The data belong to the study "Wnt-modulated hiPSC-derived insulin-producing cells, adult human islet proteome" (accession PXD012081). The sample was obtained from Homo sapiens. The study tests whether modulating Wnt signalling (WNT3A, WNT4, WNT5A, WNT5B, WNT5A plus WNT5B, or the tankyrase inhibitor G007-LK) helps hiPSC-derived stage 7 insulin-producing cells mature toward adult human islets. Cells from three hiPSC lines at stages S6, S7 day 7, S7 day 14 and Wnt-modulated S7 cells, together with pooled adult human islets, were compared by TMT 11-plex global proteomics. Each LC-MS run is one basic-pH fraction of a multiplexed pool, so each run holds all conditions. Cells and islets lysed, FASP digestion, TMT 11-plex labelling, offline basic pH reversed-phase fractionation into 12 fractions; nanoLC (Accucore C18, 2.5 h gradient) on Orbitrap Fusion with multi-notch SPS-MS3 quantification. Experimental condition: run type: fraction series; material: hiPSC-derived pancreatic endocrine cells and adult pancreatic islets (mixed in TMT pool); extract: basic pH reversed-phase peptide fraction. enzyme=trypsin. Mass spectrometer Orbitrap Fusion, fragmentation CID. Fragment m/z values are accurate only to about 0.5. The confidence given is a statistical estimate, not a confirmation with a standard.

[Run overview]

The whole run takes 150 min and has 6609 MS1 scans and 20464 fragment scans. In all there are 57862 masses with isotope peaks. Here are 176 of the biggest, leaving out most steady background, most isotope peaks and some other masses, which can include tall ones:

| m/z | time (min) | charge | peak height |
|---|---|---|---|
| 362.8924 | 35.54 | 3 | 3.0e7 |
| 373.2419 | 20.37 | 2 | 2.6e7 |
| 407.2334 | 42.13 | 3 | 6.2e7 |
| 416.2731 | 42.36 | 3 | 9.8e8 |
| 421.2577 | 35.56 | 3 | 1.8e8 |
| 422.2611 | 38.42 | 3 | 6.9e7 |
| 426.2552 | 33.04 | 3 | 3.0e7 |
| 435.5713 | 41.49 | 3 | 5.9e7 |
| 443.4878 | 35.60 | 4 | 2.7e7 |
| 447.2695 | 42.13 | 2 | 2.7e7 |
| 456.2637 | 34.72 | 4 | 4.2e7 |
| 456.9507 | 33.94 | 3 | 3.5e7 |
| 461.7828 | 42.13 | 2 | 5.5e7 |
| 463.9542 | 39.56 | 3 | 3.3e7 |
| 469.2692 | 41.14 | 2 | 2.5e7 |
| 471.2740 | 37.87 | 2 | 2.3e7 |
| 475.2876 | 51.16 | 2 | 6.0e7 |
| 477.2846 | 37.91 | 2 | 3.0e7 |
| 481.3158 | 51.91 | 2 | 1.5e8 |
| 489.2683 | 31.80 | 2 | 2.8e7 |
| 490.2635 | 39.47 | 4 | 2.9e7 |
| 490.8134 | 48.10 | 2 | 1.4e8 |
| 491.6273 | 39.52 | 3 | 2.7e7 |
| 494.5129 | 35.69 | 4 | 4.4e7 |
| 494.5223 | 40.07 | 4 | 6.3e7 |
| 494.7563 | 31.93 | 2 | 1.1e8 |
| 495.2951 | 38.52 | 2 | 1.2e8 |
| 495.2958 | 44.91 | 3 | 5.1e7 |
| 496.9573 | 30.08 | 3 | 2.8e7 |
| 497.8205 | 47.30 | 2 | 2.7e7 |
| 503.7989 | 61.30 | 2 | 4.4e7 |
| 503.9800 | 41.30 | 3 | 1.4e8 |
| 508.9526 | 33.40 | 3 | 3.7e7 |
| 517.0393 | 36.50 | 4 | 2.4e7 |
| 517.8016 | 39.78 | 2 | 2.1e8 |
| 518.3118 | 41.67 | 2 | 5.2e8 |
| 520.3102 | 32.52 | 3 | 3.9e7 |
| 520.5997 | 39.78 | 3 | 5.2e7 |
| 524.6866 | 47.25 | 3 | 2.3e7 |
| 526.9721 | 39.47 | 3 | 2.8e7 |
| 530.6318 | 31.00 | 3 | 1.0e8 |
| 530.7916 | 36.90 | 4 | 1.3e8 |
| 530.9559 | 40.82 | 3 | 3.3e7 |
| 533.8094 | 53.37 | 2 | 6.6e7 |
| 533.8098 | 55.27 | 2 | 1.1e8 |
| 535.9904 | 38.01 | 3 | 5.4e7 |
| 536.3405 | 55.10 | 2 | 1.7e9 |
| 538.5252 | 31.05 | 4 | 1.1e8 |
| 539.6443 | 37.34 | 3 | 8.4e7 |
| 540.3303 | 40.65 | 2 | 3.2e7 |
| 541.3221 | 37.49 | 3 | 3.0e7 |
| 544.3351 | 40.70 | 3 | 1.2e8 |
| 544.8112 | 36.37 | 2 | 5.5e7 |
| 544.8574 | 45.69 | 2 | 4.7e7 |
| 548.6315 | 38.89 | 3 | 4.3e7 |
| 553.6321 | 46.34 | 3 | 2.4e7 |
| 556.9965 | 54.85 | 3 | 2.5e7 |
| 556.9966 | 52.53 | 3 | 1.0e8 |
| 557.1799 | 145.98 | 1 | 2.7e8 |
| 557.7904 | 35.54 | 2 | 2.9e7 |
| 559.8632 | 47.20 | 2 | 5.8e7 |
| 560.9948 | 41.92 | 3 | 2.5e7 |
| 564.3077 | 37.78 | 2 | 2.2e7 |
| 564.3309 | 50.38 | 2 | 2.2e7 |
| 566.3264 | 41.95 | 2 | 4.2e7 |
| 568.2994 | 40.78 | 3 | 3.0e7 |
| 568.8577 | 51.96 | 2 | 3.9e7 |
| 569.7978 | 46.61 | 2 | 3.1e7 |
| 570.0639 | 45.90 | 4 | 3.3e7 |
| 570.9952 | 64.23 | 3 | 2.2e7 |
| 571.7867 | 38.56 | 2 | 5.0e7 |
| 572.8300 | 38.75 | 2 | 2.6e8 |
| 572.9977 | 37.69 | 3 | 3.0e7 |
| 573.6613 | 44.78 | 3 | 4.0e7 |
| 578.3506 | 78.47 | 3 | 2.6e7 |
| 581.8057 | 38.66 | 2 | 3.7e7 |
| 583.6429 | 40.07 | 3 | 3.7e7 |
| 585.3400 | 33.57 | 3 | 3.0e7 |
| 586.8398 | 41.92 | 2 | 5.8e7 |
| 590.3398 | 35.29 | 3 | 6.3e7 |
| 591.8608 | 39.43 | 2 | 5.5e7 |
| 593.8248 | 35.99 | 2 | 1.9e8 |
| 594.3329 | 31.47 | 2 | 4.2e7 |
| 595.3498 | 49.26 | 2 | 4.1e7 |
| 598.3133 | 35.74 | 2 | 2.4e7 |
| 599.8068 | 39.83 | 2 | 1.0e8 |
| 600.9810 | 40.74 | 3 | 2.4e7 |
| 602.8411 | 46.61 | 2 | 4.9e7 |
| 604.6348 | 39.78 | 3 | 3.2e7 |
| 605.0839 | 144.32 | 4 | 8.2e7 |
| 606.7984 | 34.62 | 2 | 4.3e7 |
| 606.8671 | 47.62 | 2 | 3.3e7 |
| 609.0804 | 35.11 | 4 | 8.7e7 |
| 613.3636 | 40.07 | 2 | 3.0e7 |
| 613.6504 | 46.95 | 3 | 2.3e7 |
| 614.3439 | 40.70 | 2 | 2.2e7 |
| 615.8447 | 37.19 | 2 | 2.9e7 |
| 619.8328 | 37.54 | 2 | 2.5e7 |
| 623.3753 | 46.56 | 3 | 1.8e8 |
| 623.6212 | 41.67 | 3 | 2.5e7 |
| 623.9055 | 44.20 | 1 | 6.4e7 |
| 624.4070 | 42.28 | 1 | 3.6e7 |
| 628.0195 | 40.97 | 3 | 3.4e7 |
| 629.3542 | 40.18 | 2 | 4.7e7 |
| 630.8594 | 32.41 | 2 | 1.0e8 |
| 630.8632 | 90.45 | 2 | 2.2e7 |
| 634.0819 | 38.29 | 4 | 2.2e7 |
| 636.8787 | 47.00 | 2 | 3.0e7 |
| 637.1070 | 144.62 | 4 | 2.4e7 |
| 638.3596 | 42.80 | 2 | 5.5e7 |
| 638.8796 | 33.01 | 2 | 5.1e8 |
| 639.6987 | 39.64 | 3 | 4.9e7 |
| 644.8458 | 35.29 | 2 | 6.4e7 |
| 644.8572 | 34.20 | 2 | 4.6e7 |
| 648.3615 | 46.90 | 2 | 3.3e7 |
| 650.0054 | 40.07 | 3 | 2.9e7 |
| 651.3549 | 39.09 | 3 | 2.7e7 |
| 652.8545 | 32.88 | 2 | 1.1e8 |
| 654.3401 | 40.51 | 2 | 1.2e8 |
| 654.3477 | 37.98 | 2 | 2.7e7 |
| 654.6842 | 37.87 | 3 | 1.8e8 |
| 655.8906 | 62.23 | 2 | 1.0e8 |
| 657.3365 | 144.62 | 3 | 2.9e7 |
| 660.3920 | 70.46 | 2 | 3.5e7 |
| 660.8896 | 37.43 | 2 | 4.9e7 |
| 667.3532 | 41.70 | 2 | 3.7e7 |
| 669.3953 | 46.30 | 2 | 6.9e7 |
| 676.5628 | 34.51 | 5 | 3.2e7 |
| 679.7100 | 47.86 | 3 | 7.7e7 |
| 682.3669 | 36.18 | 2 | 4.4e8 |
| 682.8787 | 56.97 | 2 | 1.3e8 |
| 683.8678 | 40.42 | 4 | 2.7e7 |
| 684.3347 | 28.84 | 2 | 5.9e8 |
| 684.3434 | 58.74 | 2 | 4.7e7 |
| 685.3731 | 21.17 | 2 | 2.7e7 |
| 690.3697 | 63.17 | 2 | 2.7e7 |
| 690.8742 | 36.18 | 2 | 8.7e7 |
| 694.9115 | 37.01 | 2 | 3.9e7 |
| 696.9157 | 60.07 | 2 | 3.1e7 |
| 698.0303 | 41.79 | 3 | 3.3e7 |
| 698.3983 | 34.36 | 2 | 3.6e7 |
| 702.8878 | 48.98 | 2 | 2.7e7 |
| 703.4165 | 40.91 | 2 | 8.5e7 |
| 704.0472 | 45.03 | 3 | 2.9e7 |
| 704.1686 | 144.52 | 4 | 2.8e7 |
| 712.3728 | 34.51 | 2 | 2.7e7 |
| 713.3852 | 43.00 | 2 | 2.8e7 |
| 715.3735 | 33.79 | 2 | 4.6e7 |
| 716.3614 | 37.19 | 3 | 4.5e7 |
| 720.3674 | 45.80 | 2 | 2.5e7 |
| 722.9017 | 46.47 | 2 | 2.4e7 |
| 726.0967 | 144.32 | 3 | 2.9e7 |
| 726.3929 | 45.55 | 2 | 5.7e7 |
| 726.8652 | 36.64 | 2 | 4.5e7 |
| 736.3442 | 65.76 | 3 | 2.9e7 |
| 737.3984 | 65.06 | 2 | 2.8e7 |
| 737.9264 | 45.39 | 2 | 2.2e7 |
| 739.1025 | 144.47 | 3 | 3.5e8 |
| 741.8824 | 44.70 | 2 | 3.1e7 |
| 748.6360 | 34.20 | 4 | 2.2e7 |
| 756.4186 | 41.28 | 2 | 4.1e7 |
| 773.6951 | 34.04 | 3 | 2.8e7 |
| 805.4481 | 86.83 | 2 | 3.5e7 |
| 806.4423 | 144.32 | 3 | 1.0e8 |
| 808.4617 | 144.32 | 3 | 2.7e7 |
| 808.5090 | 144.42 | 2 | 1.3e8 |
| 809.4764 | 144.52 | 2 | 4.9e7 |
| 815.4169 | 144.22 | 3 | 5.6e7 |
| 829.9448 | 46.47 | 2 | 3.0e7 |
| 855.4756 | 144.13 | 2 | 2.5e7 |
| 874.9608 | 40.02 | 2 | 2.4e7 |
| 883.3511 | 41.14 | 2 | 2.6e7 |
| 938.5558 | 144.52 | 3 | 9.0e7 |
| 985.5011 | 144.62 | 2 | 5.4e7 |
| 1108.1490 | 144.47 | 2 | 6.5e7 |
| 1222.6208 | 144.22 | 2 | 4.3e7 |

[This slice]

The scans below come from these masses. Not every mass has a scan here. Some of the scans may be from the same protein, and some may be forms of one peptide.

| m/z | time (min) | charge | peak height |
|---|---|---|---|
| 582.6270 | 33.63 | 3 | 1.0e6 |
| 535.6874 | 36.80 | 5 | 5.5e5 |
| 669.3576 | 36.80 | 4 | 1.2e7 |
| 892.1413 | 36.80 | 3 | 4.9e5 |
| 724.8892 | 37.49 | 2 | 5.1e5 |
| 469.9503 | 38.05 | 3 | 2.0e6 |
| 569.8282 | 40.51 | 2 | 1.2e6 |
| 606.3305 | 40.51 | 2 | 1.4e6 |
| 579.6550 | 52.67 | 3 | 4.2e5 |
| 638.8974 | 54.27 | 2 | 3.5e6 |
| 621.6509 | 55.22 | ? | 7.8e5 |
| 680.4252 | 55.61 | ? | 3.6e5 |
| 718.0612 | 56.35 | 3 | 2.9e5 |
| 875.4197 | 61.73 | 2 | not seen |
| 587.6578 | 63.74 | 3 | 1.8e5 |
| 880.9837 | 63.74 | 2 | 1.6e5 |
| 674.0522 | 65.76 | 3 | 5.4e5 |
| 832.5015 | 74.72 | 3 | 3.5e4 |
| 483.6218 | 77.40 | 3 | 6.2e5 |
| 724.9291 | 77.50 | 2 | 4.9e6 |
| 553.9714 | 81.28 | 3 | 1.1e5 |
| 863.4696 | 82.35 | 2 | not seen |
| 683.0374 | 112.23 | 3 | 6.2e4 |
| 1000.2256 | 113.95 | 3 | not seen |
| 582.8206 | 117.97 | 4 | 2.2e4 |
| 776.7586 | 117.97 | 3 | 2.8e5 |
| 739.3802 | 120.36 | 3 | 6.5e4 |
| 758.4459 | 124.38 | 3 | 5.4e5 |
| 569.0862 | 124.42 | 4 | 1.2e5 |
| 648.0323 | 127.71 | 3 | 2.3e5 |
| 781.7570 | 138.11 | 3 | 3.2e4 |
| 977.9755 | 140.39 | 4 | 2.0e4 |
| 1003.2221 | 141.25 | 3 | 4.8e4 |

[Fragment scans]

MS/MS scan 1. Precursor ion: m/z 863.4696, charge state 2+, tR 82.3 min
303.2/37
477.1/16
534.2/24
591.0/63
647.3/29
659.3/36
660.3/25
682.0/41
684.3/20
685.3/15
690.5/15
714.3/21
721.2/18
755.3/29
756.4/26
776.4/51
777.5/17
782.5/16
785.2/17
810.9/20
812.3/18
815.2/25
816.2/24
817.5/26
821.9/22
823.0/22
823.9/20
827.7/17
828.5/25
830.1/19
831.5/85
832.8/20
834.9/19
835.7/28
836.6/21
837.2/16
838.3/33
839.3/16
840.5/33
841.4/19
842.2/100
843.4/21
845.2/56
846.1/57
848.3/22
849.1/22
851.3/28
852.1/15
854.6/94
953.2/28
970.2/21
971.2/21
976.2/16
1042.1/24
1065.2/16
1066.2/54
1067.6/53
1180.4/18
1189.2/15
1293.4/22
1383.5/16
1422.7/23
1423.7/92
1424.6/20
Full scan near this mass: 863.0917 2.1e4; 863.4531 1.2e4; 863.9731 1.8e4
Explained peaks: none
Assignment: no confident match

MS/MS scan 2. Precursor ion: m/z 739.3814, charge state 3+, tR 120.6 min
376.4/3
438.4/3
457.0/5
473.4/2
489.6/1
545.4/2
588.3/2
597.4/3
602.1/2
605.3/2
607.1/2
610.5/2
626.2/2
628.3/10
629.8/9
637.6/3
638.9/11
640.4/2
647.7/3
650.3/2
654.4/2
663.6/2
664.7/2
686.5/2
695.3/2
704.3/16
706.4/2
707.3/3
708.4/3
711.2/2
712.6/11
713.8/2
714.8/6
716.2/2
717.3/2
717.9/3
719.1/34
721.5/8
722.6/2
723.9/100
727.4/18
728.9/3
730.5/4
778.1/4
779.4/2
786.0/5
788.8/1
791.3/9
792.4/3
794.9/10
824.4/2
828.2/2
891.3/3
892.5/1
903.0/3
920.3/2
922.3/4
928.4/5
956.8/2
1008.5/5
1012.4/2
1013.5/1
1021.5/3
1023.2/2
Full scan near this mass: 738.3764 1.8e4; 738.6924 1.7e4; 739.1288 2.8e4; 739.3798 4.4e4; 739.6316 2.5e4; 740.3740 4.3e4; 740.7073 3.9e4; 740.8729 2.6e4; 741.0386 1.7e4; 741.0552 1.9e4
Explained peaks: 628.3 = y6 | 791.3 = y7 | 922.3 = y8 | 891.3 = b6 | 597.4 = b10++ | 647.7 = b11++ | 794.9 = b13++ | 928.4 = b16++ | 1021.5 = b18++ | 638.9 = b11-H2O++ | 704.3 = b12-H2O++ | 792.4 = y7 13C | 892.5 = b6 13C
Assignment: (+229.16)-YANTVLSGGTTMYPGIADR (strong)
Protein: Actin, cytoplasmic 2 (ACTG1, P63261) (or a close relative)

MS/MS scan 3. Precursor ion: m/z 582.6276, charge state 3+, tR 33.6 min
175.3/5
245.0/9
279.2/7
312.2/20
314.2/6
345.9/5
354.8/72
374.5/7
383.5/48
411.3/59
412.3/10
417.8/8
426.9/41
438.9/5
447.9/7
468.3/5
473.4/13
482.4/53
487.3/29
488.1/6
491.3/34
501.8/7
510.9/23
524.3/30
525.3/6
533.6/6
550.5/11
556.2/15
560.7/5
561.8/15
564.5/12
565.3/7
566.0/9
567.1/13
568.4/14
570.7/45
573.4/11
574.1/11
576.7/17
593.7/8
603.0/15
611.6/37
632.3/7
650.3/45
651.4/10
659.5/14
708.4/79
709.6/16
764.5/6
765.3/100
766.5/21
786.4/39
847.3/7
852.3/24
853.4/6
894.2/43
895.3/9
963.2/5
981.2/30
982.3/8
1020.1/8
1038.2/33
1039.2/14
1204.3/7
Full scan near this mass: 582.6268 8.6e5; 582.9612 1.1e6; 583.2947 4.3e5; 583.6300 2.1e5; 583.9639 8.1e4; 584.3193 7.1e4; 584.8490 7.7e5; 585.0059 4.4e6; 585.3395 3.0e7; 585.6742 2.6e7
Explained peaks: 175.3 = y1 | 312.2 = y2 | 411.3 = y3 | 524.3 = y4 | 708.4 = y6 | 354.8 = y6++ | 383.5 = y7++ | 852.3 = y8 | 426.9 = y8++ | 487.3 = b2 | 650.3 = b3 | 894.2 = b5 | 1038.2 = b7 | 568.4 = b8++ | 611.6 = b9++ | 786.4 = b12++ | 417.8 = y8-H2O++ | 632.3 = b3-H2O | 510.9 = b7-H2O++ | 603.0 = b9-H2O++ | 659.5 = b10-H2O++ | 482.4 = b6-H2O++ or y9-H2O++ | 491.3 = y9++ or b6++ | 765.3 = b4 or y7 | 981.2 = b6 or y9 | 576.7 = parent-H2O+++ | 412.3 = y3 13C | 488.1 = b2 13C | 525.3 = y4 13C | 651.4 = b3 13C | 709.6 = y6 13C | 853.4 = y8 13C | 895.3 = b5 13C | 1039.2 = b7 13C
Assignment: (+229.16)-QEYDESGPSIVHR (very strong)
Protein: Actin, cytoplasmic 2 (ACTG1, P63261) (or a close relative)

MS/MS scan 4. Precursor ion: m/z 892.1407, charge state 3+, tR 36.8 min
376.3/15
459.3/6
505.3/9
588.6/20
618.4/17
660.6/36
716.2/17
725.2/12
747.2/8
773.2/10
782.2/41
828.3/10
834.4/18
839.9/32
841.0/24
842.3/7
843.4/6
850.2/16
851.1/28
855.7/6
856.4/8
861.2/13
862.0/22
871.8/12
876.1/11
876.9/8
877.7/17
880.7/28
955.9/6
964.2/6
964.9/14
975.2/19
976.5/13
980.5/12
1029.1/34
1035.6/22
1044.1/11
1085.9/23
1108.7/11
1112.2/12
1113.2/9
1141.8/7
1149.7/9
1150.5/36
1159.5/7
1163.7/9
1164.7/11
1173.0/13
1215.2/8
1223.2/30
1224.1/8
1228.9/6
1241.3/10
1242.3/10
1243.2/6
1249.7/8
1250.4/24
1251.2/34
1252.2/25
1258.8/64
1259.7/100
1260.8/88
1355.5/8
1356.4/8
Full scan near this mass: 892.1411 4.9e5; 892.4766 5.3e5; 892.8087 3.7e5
Explained peaks: 376.3 = y1 | 505.3 = y2 | 618.4 = y3 | 747.2 = y4 | 660.6 = y7++ | 725.2 = y8++ | 980.5 = y12++ | 1044.1 = y13++ | 1108.7 = y14++ | 1173.0 = y15++ | 459.3 = b2 | 716.2 = b4 | 1355.5 = b9 | 964.9 = b12++ | 1029.1 = b13++ | 1085.9 = b14++ | 1150.5 = b15++ | 1163.7 = y15-H2O++ | 782.2 = y9++ or y15+++ | 1356.4 = b9 13C
Assignment: (+229.16)-TQEQC(+57.02)VHNETK(+229.16)NELEK(+229.16) (very strong)
Protein: Dynamin-like GTPase OPA1, mitochondrial (OPA1, O60313)

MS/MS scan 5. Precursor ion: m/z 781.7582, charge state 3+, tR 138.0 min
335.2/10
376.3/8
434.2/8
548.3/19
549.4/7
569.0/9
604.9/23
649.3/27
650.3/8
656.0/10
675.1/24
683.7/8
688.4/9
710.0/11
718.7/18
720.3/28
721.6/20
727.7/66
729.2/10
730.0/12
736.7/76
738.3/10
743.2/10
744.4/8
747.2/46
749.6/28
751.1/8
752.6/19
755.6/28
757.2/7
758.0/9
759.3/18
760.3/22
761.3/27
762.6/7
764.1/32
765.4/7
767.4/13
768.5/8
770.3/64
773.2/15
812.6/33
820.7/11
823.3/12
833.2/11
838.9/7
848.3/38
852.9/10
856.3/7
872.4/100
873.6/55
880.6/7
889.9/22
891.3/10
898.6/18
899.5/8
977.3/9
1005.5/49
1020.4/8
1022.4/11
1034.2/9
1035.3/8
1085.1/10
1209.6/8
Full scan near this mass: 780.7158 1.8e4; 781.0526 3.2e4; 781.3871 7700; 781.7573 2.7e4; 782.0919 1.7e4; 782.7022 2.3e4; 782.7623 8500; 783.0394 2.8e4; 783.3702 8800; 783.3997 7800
Explained peaks: 335.2 = y2 | 434.2 = y3 | 548.3 = y4 | 649.3 = y5 | 720.3 = y6 | 833.2 = y7 | 977.3 = y9 | 736.7 = y15++ | 759.3 = b5 | 872.4 = b6 | 604.9 = b10++ | 683.7 = b12++ | 727.7 = b13++ | 812.6 = b15++ | 848.3 = b16++ | 898.6 = b17++ | 1005.5 = b19++ | 1085.1 = b20++ | 675.1 = b12-H2O++ | 747.2 = b14-H2O++ | 838.9 = b16-H2O++ | 549.4 = y4 13C | 650.3 = y5 13C
Assignment: (+229.16)-TVLSELPPAATGSGLATNVC(+57.02)R (very strong)
Protein: Cullin-associated NEDD8-dissociated protein 2 (CAND2, O75155)

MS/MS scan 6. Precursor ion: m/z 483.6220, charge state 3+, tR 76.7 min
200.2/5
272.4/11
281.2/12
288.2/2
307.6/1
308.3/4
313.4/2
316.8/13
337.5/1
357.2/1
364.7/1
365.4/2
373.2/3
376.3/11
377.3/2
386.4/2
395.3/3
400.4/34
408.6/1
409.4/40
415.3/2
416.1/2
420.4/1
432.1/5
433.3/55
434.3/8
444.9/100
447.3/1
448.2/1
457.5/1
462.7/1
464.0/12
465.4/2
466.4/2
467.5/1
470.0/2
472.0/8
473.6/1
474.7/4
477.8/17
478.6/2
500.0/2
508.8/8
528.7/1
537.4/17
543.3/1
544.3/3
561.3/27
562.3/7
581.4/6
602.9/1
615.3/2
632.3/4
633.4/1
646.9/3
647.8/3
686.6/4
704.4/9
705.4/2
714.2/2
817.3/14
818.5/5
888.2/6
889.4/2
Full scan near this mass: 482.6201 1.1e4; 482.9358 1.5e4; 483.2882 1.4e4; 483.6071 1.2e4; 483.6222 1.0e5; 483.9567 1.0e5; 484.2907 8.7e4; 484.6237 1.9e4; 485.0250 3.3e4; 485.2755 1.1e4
Explained peaks: 376.3 = y1 | 409.4 = y6++ | 444.9 = y7++ | 561.3 = b3 | 281.2 = b3++ | 632.3 = b4 | 316.8 = b4++ | 537.4 = b9++ | 477.8 = parent-H2O+++ | 377.3 = y1 13C | 562.3 = b3 13C
Assignment: (+229.16)-FPSASPGSLK(+229.16) (strong)
Protein: Tumor protein p53-inducible protein 13 (TP53I13, Q8NBR0)

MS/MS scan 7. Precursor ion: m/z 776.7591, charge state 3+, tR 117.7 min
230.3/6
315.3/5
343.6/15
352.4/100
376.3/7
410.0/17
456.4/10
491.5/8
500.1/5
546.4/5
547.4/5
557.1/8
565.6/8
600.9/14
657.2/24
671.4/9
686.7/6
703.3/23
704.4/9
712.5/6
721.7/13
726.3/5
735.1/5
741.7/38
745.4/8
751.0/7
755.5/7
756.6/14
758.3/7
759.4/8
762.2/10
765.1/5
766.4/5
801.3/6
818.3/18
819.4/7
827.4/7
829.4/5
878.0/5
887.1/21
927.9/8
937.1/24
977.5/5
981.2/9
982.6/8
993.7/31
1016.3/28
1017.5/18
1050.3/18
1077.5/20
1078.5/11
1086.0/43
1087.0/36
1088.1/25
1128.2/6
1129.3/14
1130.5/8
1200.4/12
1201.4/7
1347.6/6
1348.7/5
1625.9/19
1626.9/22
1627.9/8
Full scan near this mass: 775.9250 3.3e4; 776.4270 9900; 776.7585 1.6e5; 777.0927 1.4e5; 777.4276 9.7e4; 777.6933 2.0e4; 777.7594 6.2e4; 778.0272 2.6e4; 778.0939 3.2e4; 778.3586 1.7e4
Explained peaks: 703.3 = y4 | 352.4 = y4++ | 818.3 = y5 | 410.0 = y5++ | 981.2 = y6 | 721.7 = y10++ | 829.4 = y12++ | 937.1 = y14++ | 993.7 = y15++ | 456.4 = b2 | 557.1 = b3 | 671.4 = b4 | 758.3 = b5 | 1016.3 = b7 | 1129.3 = b8 | 565.6 = b8++ | 1200.4 = b9 | 600.9 = b9++ | 1347.6 = b10 | 1077.5 = b15++ | 801.3 = y5-NH3 | 927.9 = y14-H2O++ | 704.4 = y4 13C | 819.4 = y5 13C | 1201.4 = b9 13C | 1348.7 = b10 13C
Assignment: (+229.16)-LITNSEEIAFYN(+0.98)GNK(+229.16)R (very strong)
Protein: ATP-binding cassette sub-family D member 3 (ABCD3, P28288)

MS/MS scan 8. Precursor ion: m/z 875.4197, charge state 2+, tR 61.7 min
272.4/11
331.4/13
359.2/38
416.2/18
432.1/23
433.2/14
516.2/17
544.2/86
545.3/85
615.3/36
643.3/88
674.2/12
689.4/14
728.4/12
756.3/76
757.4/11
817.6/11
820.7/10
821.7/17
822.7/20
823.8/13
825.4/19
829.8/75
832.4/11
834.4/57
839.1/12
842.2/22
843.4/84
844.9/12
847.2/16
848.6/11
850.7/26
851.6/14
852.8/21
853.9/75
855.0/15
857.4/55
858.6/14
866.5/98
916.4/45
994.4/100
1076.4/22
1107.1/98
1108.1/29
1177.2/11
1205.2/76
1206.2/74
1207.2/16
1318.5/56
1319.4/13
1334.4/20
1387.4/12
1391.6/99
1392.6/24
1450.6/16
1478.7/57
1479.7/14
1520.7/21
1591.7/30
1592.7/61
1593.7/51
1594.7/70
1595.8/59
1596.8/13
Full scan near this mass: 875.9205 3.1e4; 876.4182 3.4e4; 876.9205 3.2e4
Explained peaks: 272.4 = y2 | 432.1 = y3 | 674.2 = y5 | 834.4 = y6 | 994.4 = y7 | 1107.1 = y8 | 1334.4 = y10 | 1391.6 = y11 | 359.2 = b1 | 416.2 = b2 | 544.2 = b3 | 643.3 = b4 | 756.3 = b5 | 916.4 = b6 | 1076.4 = b7 | 1318.5 = b9 | 1478.7 = b10 | 331.4 = a1 | 516.2 = a3 | 615.3 = a4 | 728.4 = a5 | 1450.6 = a10 | 866.5 = parent-H2O++ | 757.4 = b5 13C | 1108.1 = y8 13C | 1319.4 = b9 13C | 1392.6 = y11 13C | 1479.7 = b10 13C
Assignment: (+229.16)-EGQVLC(+57.02)C(+57.02)ELC(+57.02)PR (very strong)
Protein: MYND-type zinc finger-containing chromatin reader ZMYND8 (ZMYND8, Q9ULU4)

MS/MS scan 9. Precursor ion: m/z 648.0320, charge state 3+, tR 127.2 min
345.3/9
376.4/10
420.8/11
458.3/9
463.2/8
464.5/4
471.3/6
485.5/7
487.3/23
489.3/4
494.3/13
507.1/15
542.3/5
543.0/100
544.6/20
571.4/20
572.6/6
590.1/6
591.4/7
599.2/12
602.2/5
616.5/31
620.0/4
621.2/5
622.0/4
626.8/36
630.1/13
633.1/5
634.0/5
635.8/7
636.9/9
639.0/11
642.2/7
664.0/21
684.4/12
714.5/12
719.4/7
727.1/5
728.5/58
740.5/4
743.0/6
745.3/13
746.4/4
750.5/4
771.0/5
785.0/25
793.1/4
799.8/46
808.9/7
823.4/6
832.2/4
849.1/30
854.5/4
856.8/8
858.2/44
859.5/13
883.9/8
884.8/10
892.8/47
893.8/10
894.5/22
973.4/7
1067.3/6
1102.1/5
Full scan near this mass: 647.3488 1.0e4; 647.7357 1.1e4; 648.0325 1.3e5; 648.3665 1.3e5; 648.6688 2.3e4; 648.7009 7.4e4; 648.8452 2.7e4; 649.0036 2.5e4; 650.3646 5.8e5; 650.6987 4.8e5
Explained peaks: 487.3 = y4 | 616.5 = y5 | 745.3 = y6 | 858.2 = y7 | 973.4 = y8 | 630.1 = y10++ | 743.0 = y12++ | 799.8 = y13++ | 345.3 = b1 | 458.3 = b2 | 571.4 = b3 | 684.4 = b4 | 485.5 = b6++ | 543.0 = b7++ | 664.0 = b9++ | 728.5 = b10++ | 785.0 = b11++ | 849.1 = b12++ | 884.8 = b13++ | 420.8 = b5++ or y7-H2O++ | 599.2 = b8++ or y5-NH3 | 746.4 = y6 13C
Assignment: (+229.16)-DIILREDLEELQAR (very strong)
Protein: NADH-cytochrome b5 reductase 1 (CYB5R1, Q9UHQ9)

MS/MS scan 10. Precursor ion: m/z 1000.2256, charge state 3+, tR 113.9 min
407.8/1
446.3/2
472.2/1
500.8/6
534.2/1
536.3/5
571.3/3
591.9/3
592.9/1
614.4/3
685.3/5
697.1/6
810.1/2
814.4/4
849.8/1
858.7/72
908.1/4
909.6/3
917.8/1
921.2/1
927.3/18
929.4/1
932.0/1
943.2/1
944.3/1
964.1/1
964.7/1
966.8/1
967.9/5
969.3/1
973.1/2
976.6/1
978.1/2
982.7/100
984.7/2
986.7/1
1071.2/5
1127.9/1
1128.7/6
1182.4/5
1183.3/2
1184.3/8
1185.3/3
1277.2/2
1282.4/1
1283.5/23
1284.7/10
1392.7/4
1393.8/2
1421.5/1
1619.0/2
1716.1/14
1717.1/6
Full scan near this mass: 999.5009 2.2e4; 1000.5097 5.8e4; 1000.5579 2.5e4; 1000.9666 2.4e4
Explained peaks: 927.3 = y6 | 1182.4 = y9 | 591.9 = y9++ | 1392.7 = y11 | 697.1 = y11++ | 1619.0 = y13 | 1716.1 = y14 | 858.7 = y14++ | 908.1 = y15++ | 1277.2 = y23++ | 685.3 = b5 | 814.4 = b6 | 500.8 = b8++ | 1071.2 = b9 | 1283.5 = b11 | 1183.3 = y9 13C | 1284.7 = b11 13C | 1393.8 = y11 13C | 1717.1 = y14 13C
Assignment: (+229.16)-SEPAAEEGALVPPEPIPGTAQPVK(+229.16)R (very strong)
Protein: Tether containing UBX domain for GLUT4 (ASPSCR1, Q9BZE9)

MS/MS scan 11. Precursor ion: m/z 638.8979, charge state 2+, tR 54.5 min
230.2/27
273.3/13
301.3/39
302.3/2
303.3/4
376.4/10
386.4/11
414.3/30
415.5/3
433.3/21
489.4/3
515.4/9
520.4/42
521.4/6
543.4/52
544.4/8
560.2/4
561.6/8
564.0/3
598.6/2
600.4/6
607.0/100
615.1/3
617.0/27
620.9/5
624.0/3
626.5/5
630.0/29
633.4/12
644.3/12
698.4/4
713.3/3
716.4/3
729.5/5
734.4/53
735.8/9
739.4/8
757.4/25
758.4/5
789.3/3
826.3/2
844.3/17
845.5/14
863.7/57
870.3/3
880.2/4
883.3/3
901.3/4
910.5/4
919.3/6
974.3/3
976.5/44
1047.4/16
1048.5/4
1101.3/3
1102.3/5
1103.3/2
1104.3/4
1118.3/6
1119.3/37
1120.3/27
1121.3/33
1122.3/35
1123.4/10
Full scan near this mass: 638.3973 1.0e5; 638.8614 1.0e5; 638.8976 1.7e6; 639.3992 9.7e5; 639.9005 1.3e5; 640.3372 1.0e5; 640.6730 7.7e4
Explained peaks: 376.4 = y1 | 433.3 = y2 | 520.4 = y3 | 633.4 = y4 | 734.4 = y5 | 863.7 = y6 | 976.5 = y7 | 301.3 = b1 | 414.3 = b2 | 543.4 = b3 | 644.3 = b4 | 757.4 = b5 | 844.3 = b6 | 716.4 = y5-H2O | 626.5 = b4-H2O | 739.4 = b5-H2O | 273.3 = a1 | 386.4 = a2 | 515.4 = a3 | 729.5 = a5 | 630.0 = parent-H2O++ | 415.5 = b2 13C | 521.4 = y3 13C | 544.4 = b3 13C | 758.4 = b5 13C
Assignment: (+229.16)-AIETLSGK(+229.16) (very strong)
Protein: Insulin-like growth factor 2 mRNA-binding protein 2 (IGF2BP2, Q9Y6M1)

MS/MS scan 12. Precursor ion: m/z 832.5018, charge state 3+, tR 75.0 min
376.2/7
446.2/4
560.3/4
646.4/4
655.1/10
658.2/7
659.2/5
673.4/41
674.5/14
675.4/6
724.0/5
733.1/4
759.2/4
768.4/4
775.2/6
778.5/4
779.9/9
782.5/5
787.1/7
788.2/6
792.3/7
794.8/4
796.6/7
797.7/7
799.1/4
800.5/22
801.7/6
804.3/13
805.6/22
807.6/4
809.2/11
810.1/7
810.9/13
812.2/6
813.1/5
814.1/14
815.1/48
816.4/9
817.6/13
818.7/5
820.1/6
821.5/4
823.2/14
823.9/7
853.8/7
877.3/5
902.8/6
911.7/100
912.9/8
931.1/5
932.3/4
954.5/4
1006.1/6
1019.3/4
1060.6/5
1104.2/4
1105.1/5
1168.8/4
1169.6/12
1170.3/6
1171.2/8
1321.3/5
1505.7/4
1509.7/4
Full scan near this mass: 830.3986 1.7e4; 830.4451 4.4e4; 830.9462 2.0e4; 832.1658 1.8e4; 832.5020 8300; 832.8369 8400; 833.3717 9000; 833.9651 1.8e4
Explained peaks: 376.2 = y1 | 673.4 = y4 | 954.5 = y15++ | 655.1 = b7++ | 804.3 = b10++ | 911.7 = b12++ | 1169.6 = y9-NH3 | 674.5 = y4 13C
Assignment: (+229.16)-K(+229.16)LERPPETPTVDPTVK(+229.16) as its M+1 isotope (very strong)
Protein: Chromodomain-helicase-DNA-binding protein 4 (CHD4, Q14839)

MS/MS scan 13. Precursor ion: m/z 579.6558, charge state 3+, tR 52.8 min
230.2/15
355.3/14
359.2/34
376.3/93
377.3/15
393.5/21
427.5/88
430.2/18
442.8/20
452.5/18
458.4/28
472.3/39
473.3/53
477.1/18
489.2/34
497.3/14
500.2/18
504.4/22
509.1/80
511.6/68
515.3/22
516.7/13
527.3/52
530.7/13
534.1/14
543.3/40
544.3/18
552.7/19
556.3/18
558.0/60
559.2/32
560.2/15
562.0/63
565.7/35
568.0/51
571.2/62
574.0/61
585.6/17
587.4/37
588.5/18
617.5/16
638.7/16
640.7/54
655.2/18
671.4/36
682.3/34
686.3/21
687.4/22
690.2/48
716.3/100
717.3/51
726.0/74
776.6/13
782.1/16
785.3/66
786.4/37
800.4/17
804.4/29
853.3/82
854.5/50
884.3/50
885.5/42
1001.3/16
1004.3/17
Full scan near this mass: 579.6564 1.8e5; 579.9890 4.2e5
Explained peaks: 458.4 = y4 | 587.4 = y5 | 716.3 = y6 | 853.3 = y7 | 427.5 = y7++ | 477.1 = y8++ | 534.1 = y9++ | 430.2 = b2 | 543.3 = b3 | 671.4 = b4 | 785.3 = b5 | 884.3 = b6 | 442.8 = b6++ | 511.6 = b7++ | 640.7 = b9++ | 782.1 = b12++ | 515.3 = a3 | 690.2 = y12++ or b10++ | 544.3 = b3 13C | 588.5 = y5 13C | 717.3 = y6 13C | 786.4 = b5 13C
Assignment: (+229.16)-EALQNVHEEVALR (very strong)
Protein: Arsenite methyltransferase (AS3MT, Q9HBK9)

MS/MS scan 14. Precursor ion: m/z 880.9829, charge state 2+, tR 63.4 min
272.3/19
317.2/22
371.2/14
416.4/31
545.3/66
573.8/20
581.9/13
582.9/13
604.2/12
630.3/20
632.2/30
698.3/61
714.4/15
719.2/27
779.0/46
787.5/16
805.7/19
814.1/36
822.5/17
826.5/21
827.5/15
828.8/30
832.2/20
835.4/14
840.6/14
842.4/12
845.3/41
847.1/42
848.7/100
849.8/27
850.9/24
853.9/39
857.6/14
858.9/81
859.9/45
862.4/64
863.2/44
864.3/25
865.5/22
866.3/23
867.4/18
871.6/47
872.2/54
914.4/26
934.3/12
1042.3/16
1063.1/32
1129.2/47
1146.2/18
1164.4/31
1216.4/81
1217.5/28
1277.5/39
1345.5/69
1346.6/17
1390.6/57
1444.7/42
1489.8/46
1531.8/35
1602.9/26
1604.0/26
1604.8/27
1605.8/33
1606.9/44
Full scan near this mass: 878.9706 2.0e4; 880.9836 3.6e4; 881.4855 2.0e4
Explained peaks: 371.2 = y3 | 698.3 = y6 | 914.4 = y8 | 1042.3 = y9 | 1129.2 = y10 | 1216.4 = y11 | 1345.5 = y12 | 1444.7 = y13 | 317.2 = b1 | 545.3 = b3 | 632.2 = b4 | 719.2 = b5 | 847.1 = b6 | 934.3 = b7 | 1063.1 = b8 | 1164.4 = b9 | 1277.5 = b10 | 1390.6 = b11 | 1489.8 = b12 | 604.2 = a4 | 872.2 = parent-H2O++ | 1217.5 = y11 13C | 1346.6 = y12 13C
Assignment: (+229.16)-SVESSQSETLIVPR (very strong)
Protein: Golgin subfamily A member 4 (GOLGA4, Q13439)

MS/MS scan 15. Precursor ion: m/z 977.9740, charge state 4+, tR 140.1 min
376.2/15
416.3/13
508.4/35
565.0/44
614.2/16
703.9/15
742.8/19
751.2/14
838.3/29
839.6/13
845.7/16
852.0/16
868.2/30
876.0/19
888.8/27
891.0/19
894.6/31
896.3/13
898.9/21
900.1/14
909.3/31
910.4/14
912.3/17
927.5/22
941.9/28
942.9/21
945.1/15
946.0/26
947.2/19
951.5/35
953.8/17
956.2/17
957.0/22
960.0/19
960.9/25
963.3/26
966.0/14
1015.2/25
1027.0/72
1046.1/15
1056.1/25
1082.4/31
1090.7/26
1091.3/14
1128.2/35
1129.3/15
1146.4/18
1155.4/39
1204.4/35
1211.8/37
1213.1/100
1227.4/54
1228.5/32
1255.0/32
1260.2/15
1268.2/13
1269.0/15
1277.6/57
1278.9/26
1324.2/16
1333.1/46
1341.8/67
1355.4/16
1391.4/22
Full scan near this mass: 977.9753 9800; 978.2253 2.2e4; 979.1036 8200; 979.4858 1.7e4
Explained peaks: 876.0 = y5 | 912.3 = y11++ | 1027.0 = y13++ | 1090.7 = y14++ | 1155.4 = y15++ | 1213.1 = y16++ | 1277.6 = y17++ | 852.0 = y17+++ | 1341.8 = y18++ | 894.6 = y18+++ | 1391.4 = y19++ | 868.2 = b5 | 1015.2 = b6 | 1128.2 = b7 | 1227.4 = b8 | 1355.4 = b9 | 1211.8 = b24+++ | 1255.0 = b25+++ | 1129.3 = b7 13C | 1228.5 = b8 13C
Assignment: (+229.16)-WPPEEFLVQEDEQDNC(+57.02)EETAK(+229.16)ENK(+229.16)EQ (very strong)
Protein: Protein LBH (LBH, Q53QV2)

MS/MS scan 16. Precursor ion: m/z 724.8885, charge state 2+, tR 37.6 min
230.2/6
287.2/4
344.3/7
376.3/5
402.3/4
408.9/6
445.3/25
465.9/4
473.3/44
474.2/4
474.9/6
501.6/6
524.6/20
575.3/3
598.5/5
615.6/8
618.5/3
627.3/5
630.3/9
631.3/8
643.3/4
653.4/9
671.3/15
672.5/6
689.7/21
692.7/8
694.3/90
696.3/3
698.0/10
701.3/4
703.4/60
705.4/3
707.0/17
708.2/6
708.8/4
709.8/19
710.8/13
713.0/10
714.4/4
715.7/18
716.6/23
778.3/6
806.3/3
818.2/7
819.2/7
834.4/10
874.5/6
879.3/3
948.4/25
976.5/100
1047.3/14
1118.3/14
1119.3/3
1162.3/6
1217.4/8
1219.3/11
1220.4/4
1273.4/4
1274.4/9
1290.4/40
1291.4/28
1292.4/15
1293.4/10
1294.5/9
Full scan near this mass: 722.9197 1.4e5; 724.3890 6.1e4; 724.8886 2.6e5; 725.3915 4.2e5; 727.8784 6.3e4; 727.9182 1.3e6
Explained peaks: 402.3 = y4 | 778.3 = y7 | 879.3 = y8 | 976.5 = y9 | 287.2 = b1 | 344.3 = b2 | 473.3 = b3 | 671.3 = b5 | 834.4 = b6 | 948.4 = b7 | 1047.3 = b8 | 1118.3 = b9 | 1217.4 = b10 | 1274.4 = b11 | 653.4 = b5-H2O | 445.3 = a3 | 643.3 = a5 | 806.3 = a6 | 715.7 = parent-H2O++ | 474.2 = b3 13C | 1119.3 = b9 13C
Assignment: (+229.16)-GGEPTYNVAVGR (very strong)
Protein: Isoform IIb of Profilin-2 (PFN2, P35080-2) (or a close relative)

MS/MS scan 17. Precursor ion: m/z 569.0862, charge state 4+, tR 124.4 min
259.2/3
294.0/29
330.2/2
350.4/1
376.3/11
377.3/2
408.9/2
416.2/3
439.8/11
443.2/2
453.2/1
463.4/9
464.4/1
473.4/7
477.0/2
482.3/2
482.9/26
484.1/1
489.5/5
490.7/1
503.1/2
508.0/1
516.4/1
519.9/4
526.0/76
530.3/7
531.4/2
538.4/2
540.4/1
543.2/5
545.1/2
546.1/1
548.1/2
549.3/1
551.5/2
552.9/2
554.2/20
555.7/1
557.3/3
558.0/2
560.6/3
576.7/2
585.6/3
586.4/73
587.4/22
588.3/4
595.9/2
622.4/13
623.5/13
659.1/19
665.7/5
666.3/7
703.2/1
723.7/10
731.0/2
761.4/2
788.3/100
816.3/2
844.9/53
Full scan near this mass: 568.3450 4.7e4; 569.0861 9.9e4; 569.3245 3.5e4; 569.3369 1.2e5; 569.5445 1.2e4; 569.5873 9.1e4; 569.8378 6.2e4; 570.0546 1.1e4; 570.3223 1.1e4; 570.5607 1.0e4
Explained peaks: 376.3 = y1 | 489.5 = y2 | 586.4 = y3 | 294.0 = y3++ | 623.5 = b7++ | 659.1 = b8++ | 723.7 = b9++ | 788.3 = b10++ | 844.9 = b11++ | 377.3 = y1 13C | 587.4 = y3 13C
Assignment: (+229.16)-EADETK(+229.16)LAEEIPLK(+229.16) (very strong)
Protein: Insulin-like growth factor 2 mRNA-binding protein 2 (IGF2BP2, Q9Y6M1)

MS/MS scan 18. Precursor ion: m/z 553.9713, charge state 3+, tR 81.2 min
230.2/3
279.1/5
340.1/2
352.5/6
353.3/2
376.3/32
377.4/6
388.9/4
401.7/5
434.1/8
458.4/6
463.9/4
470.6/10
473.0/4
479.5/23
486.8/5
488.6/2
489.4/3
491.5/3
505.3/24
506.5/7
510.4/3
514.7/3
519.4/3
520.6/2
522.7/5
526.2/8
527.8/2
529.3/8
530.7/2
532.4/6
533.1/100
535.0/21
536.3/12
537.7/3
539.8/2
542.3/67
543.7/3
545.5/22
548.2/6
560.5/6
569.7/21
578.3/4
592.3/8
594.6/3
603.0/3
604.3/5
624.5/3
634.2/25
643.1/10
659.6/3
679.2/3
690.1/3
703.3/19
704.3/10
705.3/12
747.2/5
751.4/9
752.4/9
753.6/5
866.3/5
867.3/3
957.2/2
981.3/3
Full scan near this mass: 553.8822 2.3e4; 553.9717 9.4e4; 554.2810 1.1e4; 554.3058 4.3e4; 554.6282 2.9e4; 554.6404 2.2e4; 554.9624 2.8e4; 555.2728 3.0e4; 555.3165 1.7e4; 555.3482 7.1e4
Explained peaks: 376.3 = y1 | 505.3 = y2 | 592.3 = y3 | 679.2 = y4 | 479.5 = y6++ | 604.3 = b3 | 703.3 = b4 | 434.1 = b5++ | 535.0 = b7++ | 643.1 = b9++ | 377.4 = y1 13C | 506.5 = y2 13C | 704.3 = b4 13C
Assignment: (+229.16)-VQFVYDSSEK(+229.16) (very strong)
Protein: Lysosome-associated membrane glycoprotein 5 (LAMP5, Q9UJQ1)

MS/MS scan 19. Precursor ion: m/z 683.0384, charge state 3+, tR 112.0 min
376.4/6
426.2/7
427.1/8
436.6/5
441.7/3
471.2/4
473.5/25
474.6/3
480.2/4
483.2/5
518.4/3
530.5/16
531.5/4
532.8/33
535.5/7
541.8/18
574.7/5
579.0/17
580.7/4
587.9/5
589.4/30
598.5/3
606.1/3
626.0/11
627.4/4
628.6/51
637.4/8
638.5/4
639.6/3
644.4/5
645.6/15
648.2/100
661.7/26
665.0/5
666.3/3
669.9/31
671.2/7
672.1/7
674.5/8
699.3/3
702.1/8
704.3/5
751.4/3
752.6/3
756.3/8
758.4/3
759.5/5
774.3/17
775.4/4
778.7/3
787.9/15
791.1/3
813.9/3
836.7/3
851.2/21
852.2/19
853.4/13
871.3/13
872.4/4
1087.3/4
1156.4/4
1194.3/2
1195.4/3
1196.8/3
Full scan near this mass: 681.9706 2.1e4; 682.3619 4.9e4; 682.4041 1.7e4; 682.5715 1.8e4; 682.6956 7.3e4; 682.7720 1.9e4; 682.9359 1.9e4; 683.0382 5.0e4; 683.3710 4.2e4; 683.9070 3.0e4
Explained peaks: 376.4 = y1 | 473.5 = y2 | 530.5 = y3 | 774.3 = y5 | 644.4 = b4 | 758.4 = b5 | 637.4 = b10++ | 787.9 = b13++ | 836.7 = b14++ | 579.0 = b9-H2O++ | 628.6 = b10-H2O++ | 645.6 = y4 or y10++ | 474.6 = y2 13C | 775.4 = y5 13C
Assignment: (+229.16)-DSVINLSESVEDGPK(+229.16) (very strong)
Protein: Alpha-mannosidase 2 (MAN2A1, Q16706)

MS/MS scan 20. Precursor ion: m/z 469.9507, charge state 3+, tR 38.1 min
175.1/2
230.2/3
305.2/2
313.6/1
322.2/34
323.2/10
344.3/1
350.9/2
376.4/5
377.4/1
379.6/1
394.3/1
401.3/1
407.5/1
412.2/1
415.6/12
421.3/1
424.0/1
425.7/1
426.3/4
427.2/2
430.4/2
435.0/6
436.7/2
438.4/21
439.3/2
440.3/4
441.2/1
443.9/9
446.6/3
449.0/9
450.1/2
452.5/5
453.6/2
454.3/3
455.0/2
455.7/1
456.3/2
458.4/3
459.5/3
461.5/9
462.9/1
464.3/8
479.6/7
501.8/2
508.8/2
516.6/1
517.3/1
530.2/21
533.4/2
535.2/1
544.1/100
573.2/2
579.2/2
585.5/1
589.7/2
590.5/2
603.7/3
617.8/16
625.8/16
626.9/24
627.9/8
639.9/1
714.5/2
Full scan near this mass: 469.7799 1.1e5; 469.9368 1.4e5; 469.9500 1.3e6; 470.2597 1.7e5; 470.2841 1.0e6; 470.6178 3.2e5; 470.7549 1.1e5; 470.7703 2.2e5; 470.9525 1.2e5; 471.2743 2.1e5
Explained peaks: 175.1 = y1 | 322.2 = y2 | 579.2 = y4 | 415.6 = b3++ | 479.6 = b4++ | 544.1 = b5++ | 617.8 = b6++ | 305.2 = y2-NH3
Assignment: (+229.16)-LK(+229.16)EQEFR (strong)
Protein: Golgin subfamily A member 4 (GOLGA4, Q13439)

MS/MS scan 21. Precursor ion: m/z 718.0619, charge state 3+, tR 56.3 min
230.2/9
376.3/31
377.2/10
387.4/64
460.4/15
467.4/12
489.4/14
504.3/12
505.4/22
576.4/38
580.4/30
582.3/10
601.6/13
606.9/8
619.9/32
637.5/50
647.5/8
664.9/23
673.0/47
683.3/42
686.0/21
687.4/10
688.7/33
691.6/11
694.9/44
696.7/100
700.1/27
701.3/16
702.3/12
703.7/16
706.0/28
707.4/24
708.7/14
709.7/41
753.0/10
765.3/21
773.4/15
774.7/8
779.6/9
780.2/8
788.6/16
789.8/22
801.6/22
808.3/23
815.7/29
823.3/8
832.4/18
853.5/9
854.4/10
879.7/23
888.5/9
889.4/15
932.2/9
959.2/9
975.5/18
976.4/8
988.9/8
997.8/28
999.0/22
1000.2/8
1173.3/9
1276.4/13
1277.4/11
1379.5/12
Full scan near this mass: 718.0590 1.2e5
Explained peaks: 376.3 = y1 | 489.4 = y2 | 576.4 = y3 | 707.4 = y4 | 808.3 = y5 | 1379.5 = y10 | 773.4 = b3 | 387.4 = b3++ | 467.4 = b4++ | 580.4 = b6++ | 637.5 = b7++ | 673.0 = b8++ | 832.4 = b11++ | 889.4 = b12++ | 377.2 = y1 13C
Assignment: (+229.16)-K(+229.16)ADC(+57.02)PENATMSLK(+229.16) (very strong)
Protein: Interferon-stimulated 20 kDa exonuclease-like 2 (ISG20L2, Q9H9L3)

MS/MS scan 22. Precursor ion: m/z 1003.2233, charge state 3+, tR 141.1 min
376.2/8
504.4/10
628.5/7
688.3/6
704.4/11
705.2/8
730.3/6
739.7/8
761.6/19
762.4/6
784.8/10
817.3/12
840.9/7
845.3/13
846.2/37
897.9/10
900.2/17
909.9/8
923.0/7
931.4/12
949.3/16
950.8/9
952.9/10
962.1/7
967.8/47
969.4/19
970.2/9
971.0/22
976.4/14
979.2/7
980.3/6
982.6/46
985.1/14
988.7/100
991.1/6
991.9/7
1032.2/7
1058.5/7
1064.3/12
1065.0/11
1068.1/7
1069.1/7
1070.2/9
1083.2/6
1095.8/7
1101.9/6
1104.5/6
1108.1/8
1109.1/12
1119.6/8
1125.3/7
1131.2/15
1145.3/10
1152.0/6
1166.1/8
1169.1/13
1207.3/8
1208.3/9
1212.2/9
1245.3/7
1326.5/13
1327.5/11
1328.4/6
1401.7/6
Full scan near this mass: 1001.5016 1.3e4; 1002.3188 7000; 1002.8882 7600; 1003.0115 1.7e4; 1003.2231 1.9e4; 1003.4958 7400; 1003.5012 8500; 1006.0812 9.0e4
Explained peaks: none
Assignment: unassigned

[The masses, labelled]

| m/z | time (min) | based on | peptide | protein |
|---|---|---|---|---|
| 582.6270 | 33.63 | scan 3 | (+229.16)-QEYDESGPSIVHR | ACTG1 (or a close relative) |
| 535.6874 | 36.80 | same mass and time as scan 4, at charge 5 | (+229.16)-TQEQC(+57.02)VHNETK(+229.16)NELEK(+229.16) | OPA1 |
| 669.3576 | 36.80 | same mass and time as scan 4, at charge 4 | (+229.16)-TQEQC(+57.02)VHNETK(+229.16)NELEK(+229.16) | OPA1 |
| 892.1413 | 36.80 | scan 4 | (+229.16)-TQEQC(+57.02)VHNETK(+229.16)NELEK(+229.16) | OPA1 |
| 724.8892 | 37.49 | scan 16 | (+229.16)-GGEPTYNVAVGR | PFN2 (or a close relative) |
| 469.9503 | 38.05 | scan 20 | (+229.16)-LK(+229.16)EQEFR | GOLGA4 |
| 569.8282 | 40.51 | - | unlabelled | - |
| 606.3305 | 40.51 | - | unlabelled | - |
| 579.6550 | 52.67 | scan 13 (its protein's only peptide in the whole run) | (+229.16)-EALQNVHEEVALR | AS3MT (rests on one peptide) |
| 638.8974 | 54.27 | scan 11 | (+229.16)-AIETLSGK(+229.16) | IGF2BP2 |
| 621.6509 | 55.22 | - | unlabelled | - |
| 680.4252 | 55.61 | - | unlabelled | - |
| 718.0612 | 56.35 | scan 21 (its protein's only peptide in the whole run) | (+229.16)-K(+229.16)ADC(+57.02)PENATMSLK(+229.16) | ISG20L2 (rests on one peptide) |
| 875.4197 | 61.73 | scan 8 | (+229.16)-EGQVLC(+57.02)C(+57.02)ELC(+57.02)PR | ZMYND8 |
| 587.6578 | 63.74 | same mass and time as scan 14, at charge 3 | (+229.16)-SVESSQSETLIVPR | GOLGA4 |
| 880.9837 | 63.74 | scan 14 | (+229.16)-SVESSQSETLIVPR | GOLGA4 |
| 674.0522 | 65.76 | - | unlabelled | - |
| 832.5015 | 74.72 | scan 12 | (+229.16)-K(+229.16)LERPPETPTVDPTVK(+229.16) as its M+1 isotope | CHD4 |
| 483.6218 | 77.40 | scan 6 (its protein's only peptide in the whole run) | (+229.16)-FPSASPGSLK(+229.16) | TP53I13 (rests on one peptide) |
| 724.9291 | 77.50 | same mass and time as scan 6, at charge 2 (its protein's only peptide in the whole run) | (+229.16)-FPSASPGSLK(+229.16) | TP53I13 (rests on one peptide) |
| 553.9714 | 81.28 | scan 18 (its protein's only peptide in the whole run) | (+229.16)-VQFVYDSSEK(+229.16) | LAMP5 (rests on one peptide) |
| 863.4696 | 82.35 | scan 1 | unlabelled | - |
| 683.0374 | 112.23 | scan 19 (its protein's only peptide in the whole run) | (+229.16)-DSVINLSESVEDGPK(+229.16) | MAN2A1 (rests on one peptide) |
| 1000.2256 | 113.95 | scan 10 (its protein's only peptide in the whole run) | (+229.16)-SEPAAEEGALVPPEPIPGTAQPVK(+229.16)R | ASPSCR1 (rests on one peptide) |
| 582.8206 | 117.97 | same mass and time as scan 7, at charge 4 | (+229.16)-LITNSEEIAFYN(+0.98)GNK(+229.16)R | ABCD3 |
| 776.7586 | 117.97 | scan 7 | (+229.16)-LITNSEEIAFYN(+0.98)GNK(+229.16)R | ABCD3 |
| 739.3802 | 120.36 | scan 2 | (+229.16)-YANTVLSGGTTMYPGIADR | ACTG1 (or a close relative) |
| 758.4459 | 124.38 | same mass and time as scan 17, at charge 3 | (+229.16)-EADETK(+229.16)LAEEIPLK(+229.16) | IGF2BP2 |
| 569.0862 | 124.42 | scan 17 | (+229.16)-EADETK(+229.16)LAEEIPLK(+229.16) | IGF2BP2 |
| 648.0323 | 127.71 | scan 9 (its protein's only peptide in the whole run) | (+229.16)-DIILREDLEELQAR | CYB5R1 (rests on one peptide) |
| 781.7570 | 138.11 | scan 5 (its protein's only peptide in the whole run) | (+229.16)-TVLSELPPAATGSGLATNVC(+57.02)R | CAND2 (rests on one peptide) |
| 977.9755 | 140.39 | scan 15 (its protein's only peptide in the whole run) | (+229.16)-WPPEEFLVQEDEQDNC(+57.02)EETAK(+229.16)ENK(+229.16)EQ | LBH (rests on one peptide) |
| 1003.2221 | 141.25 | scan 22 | unlabelled | - |

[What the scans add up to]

- Scans 2 and 3: 2 peptides of Actin, cytoplasmic 2 (ACTG1, P63261). These scans cover residues 294-312 and 360-372 of its 375 residues. Each could also come from a close relative.
- Scans 11 and 17: 2 peptides of Insulin-like growth factor 2 mRNA-binding protein 2 (IGF2BP2, Q9Y6M1). These scans cover residues 54-61 and 265-278 of its 599 residues.
- Scans 14 and 20: 2 peptides of Golgin subfamily A member 4 (GOLGA4, Q13439). These scans cover residues 1697-1710 and 2124-2130 of its 2230 residues.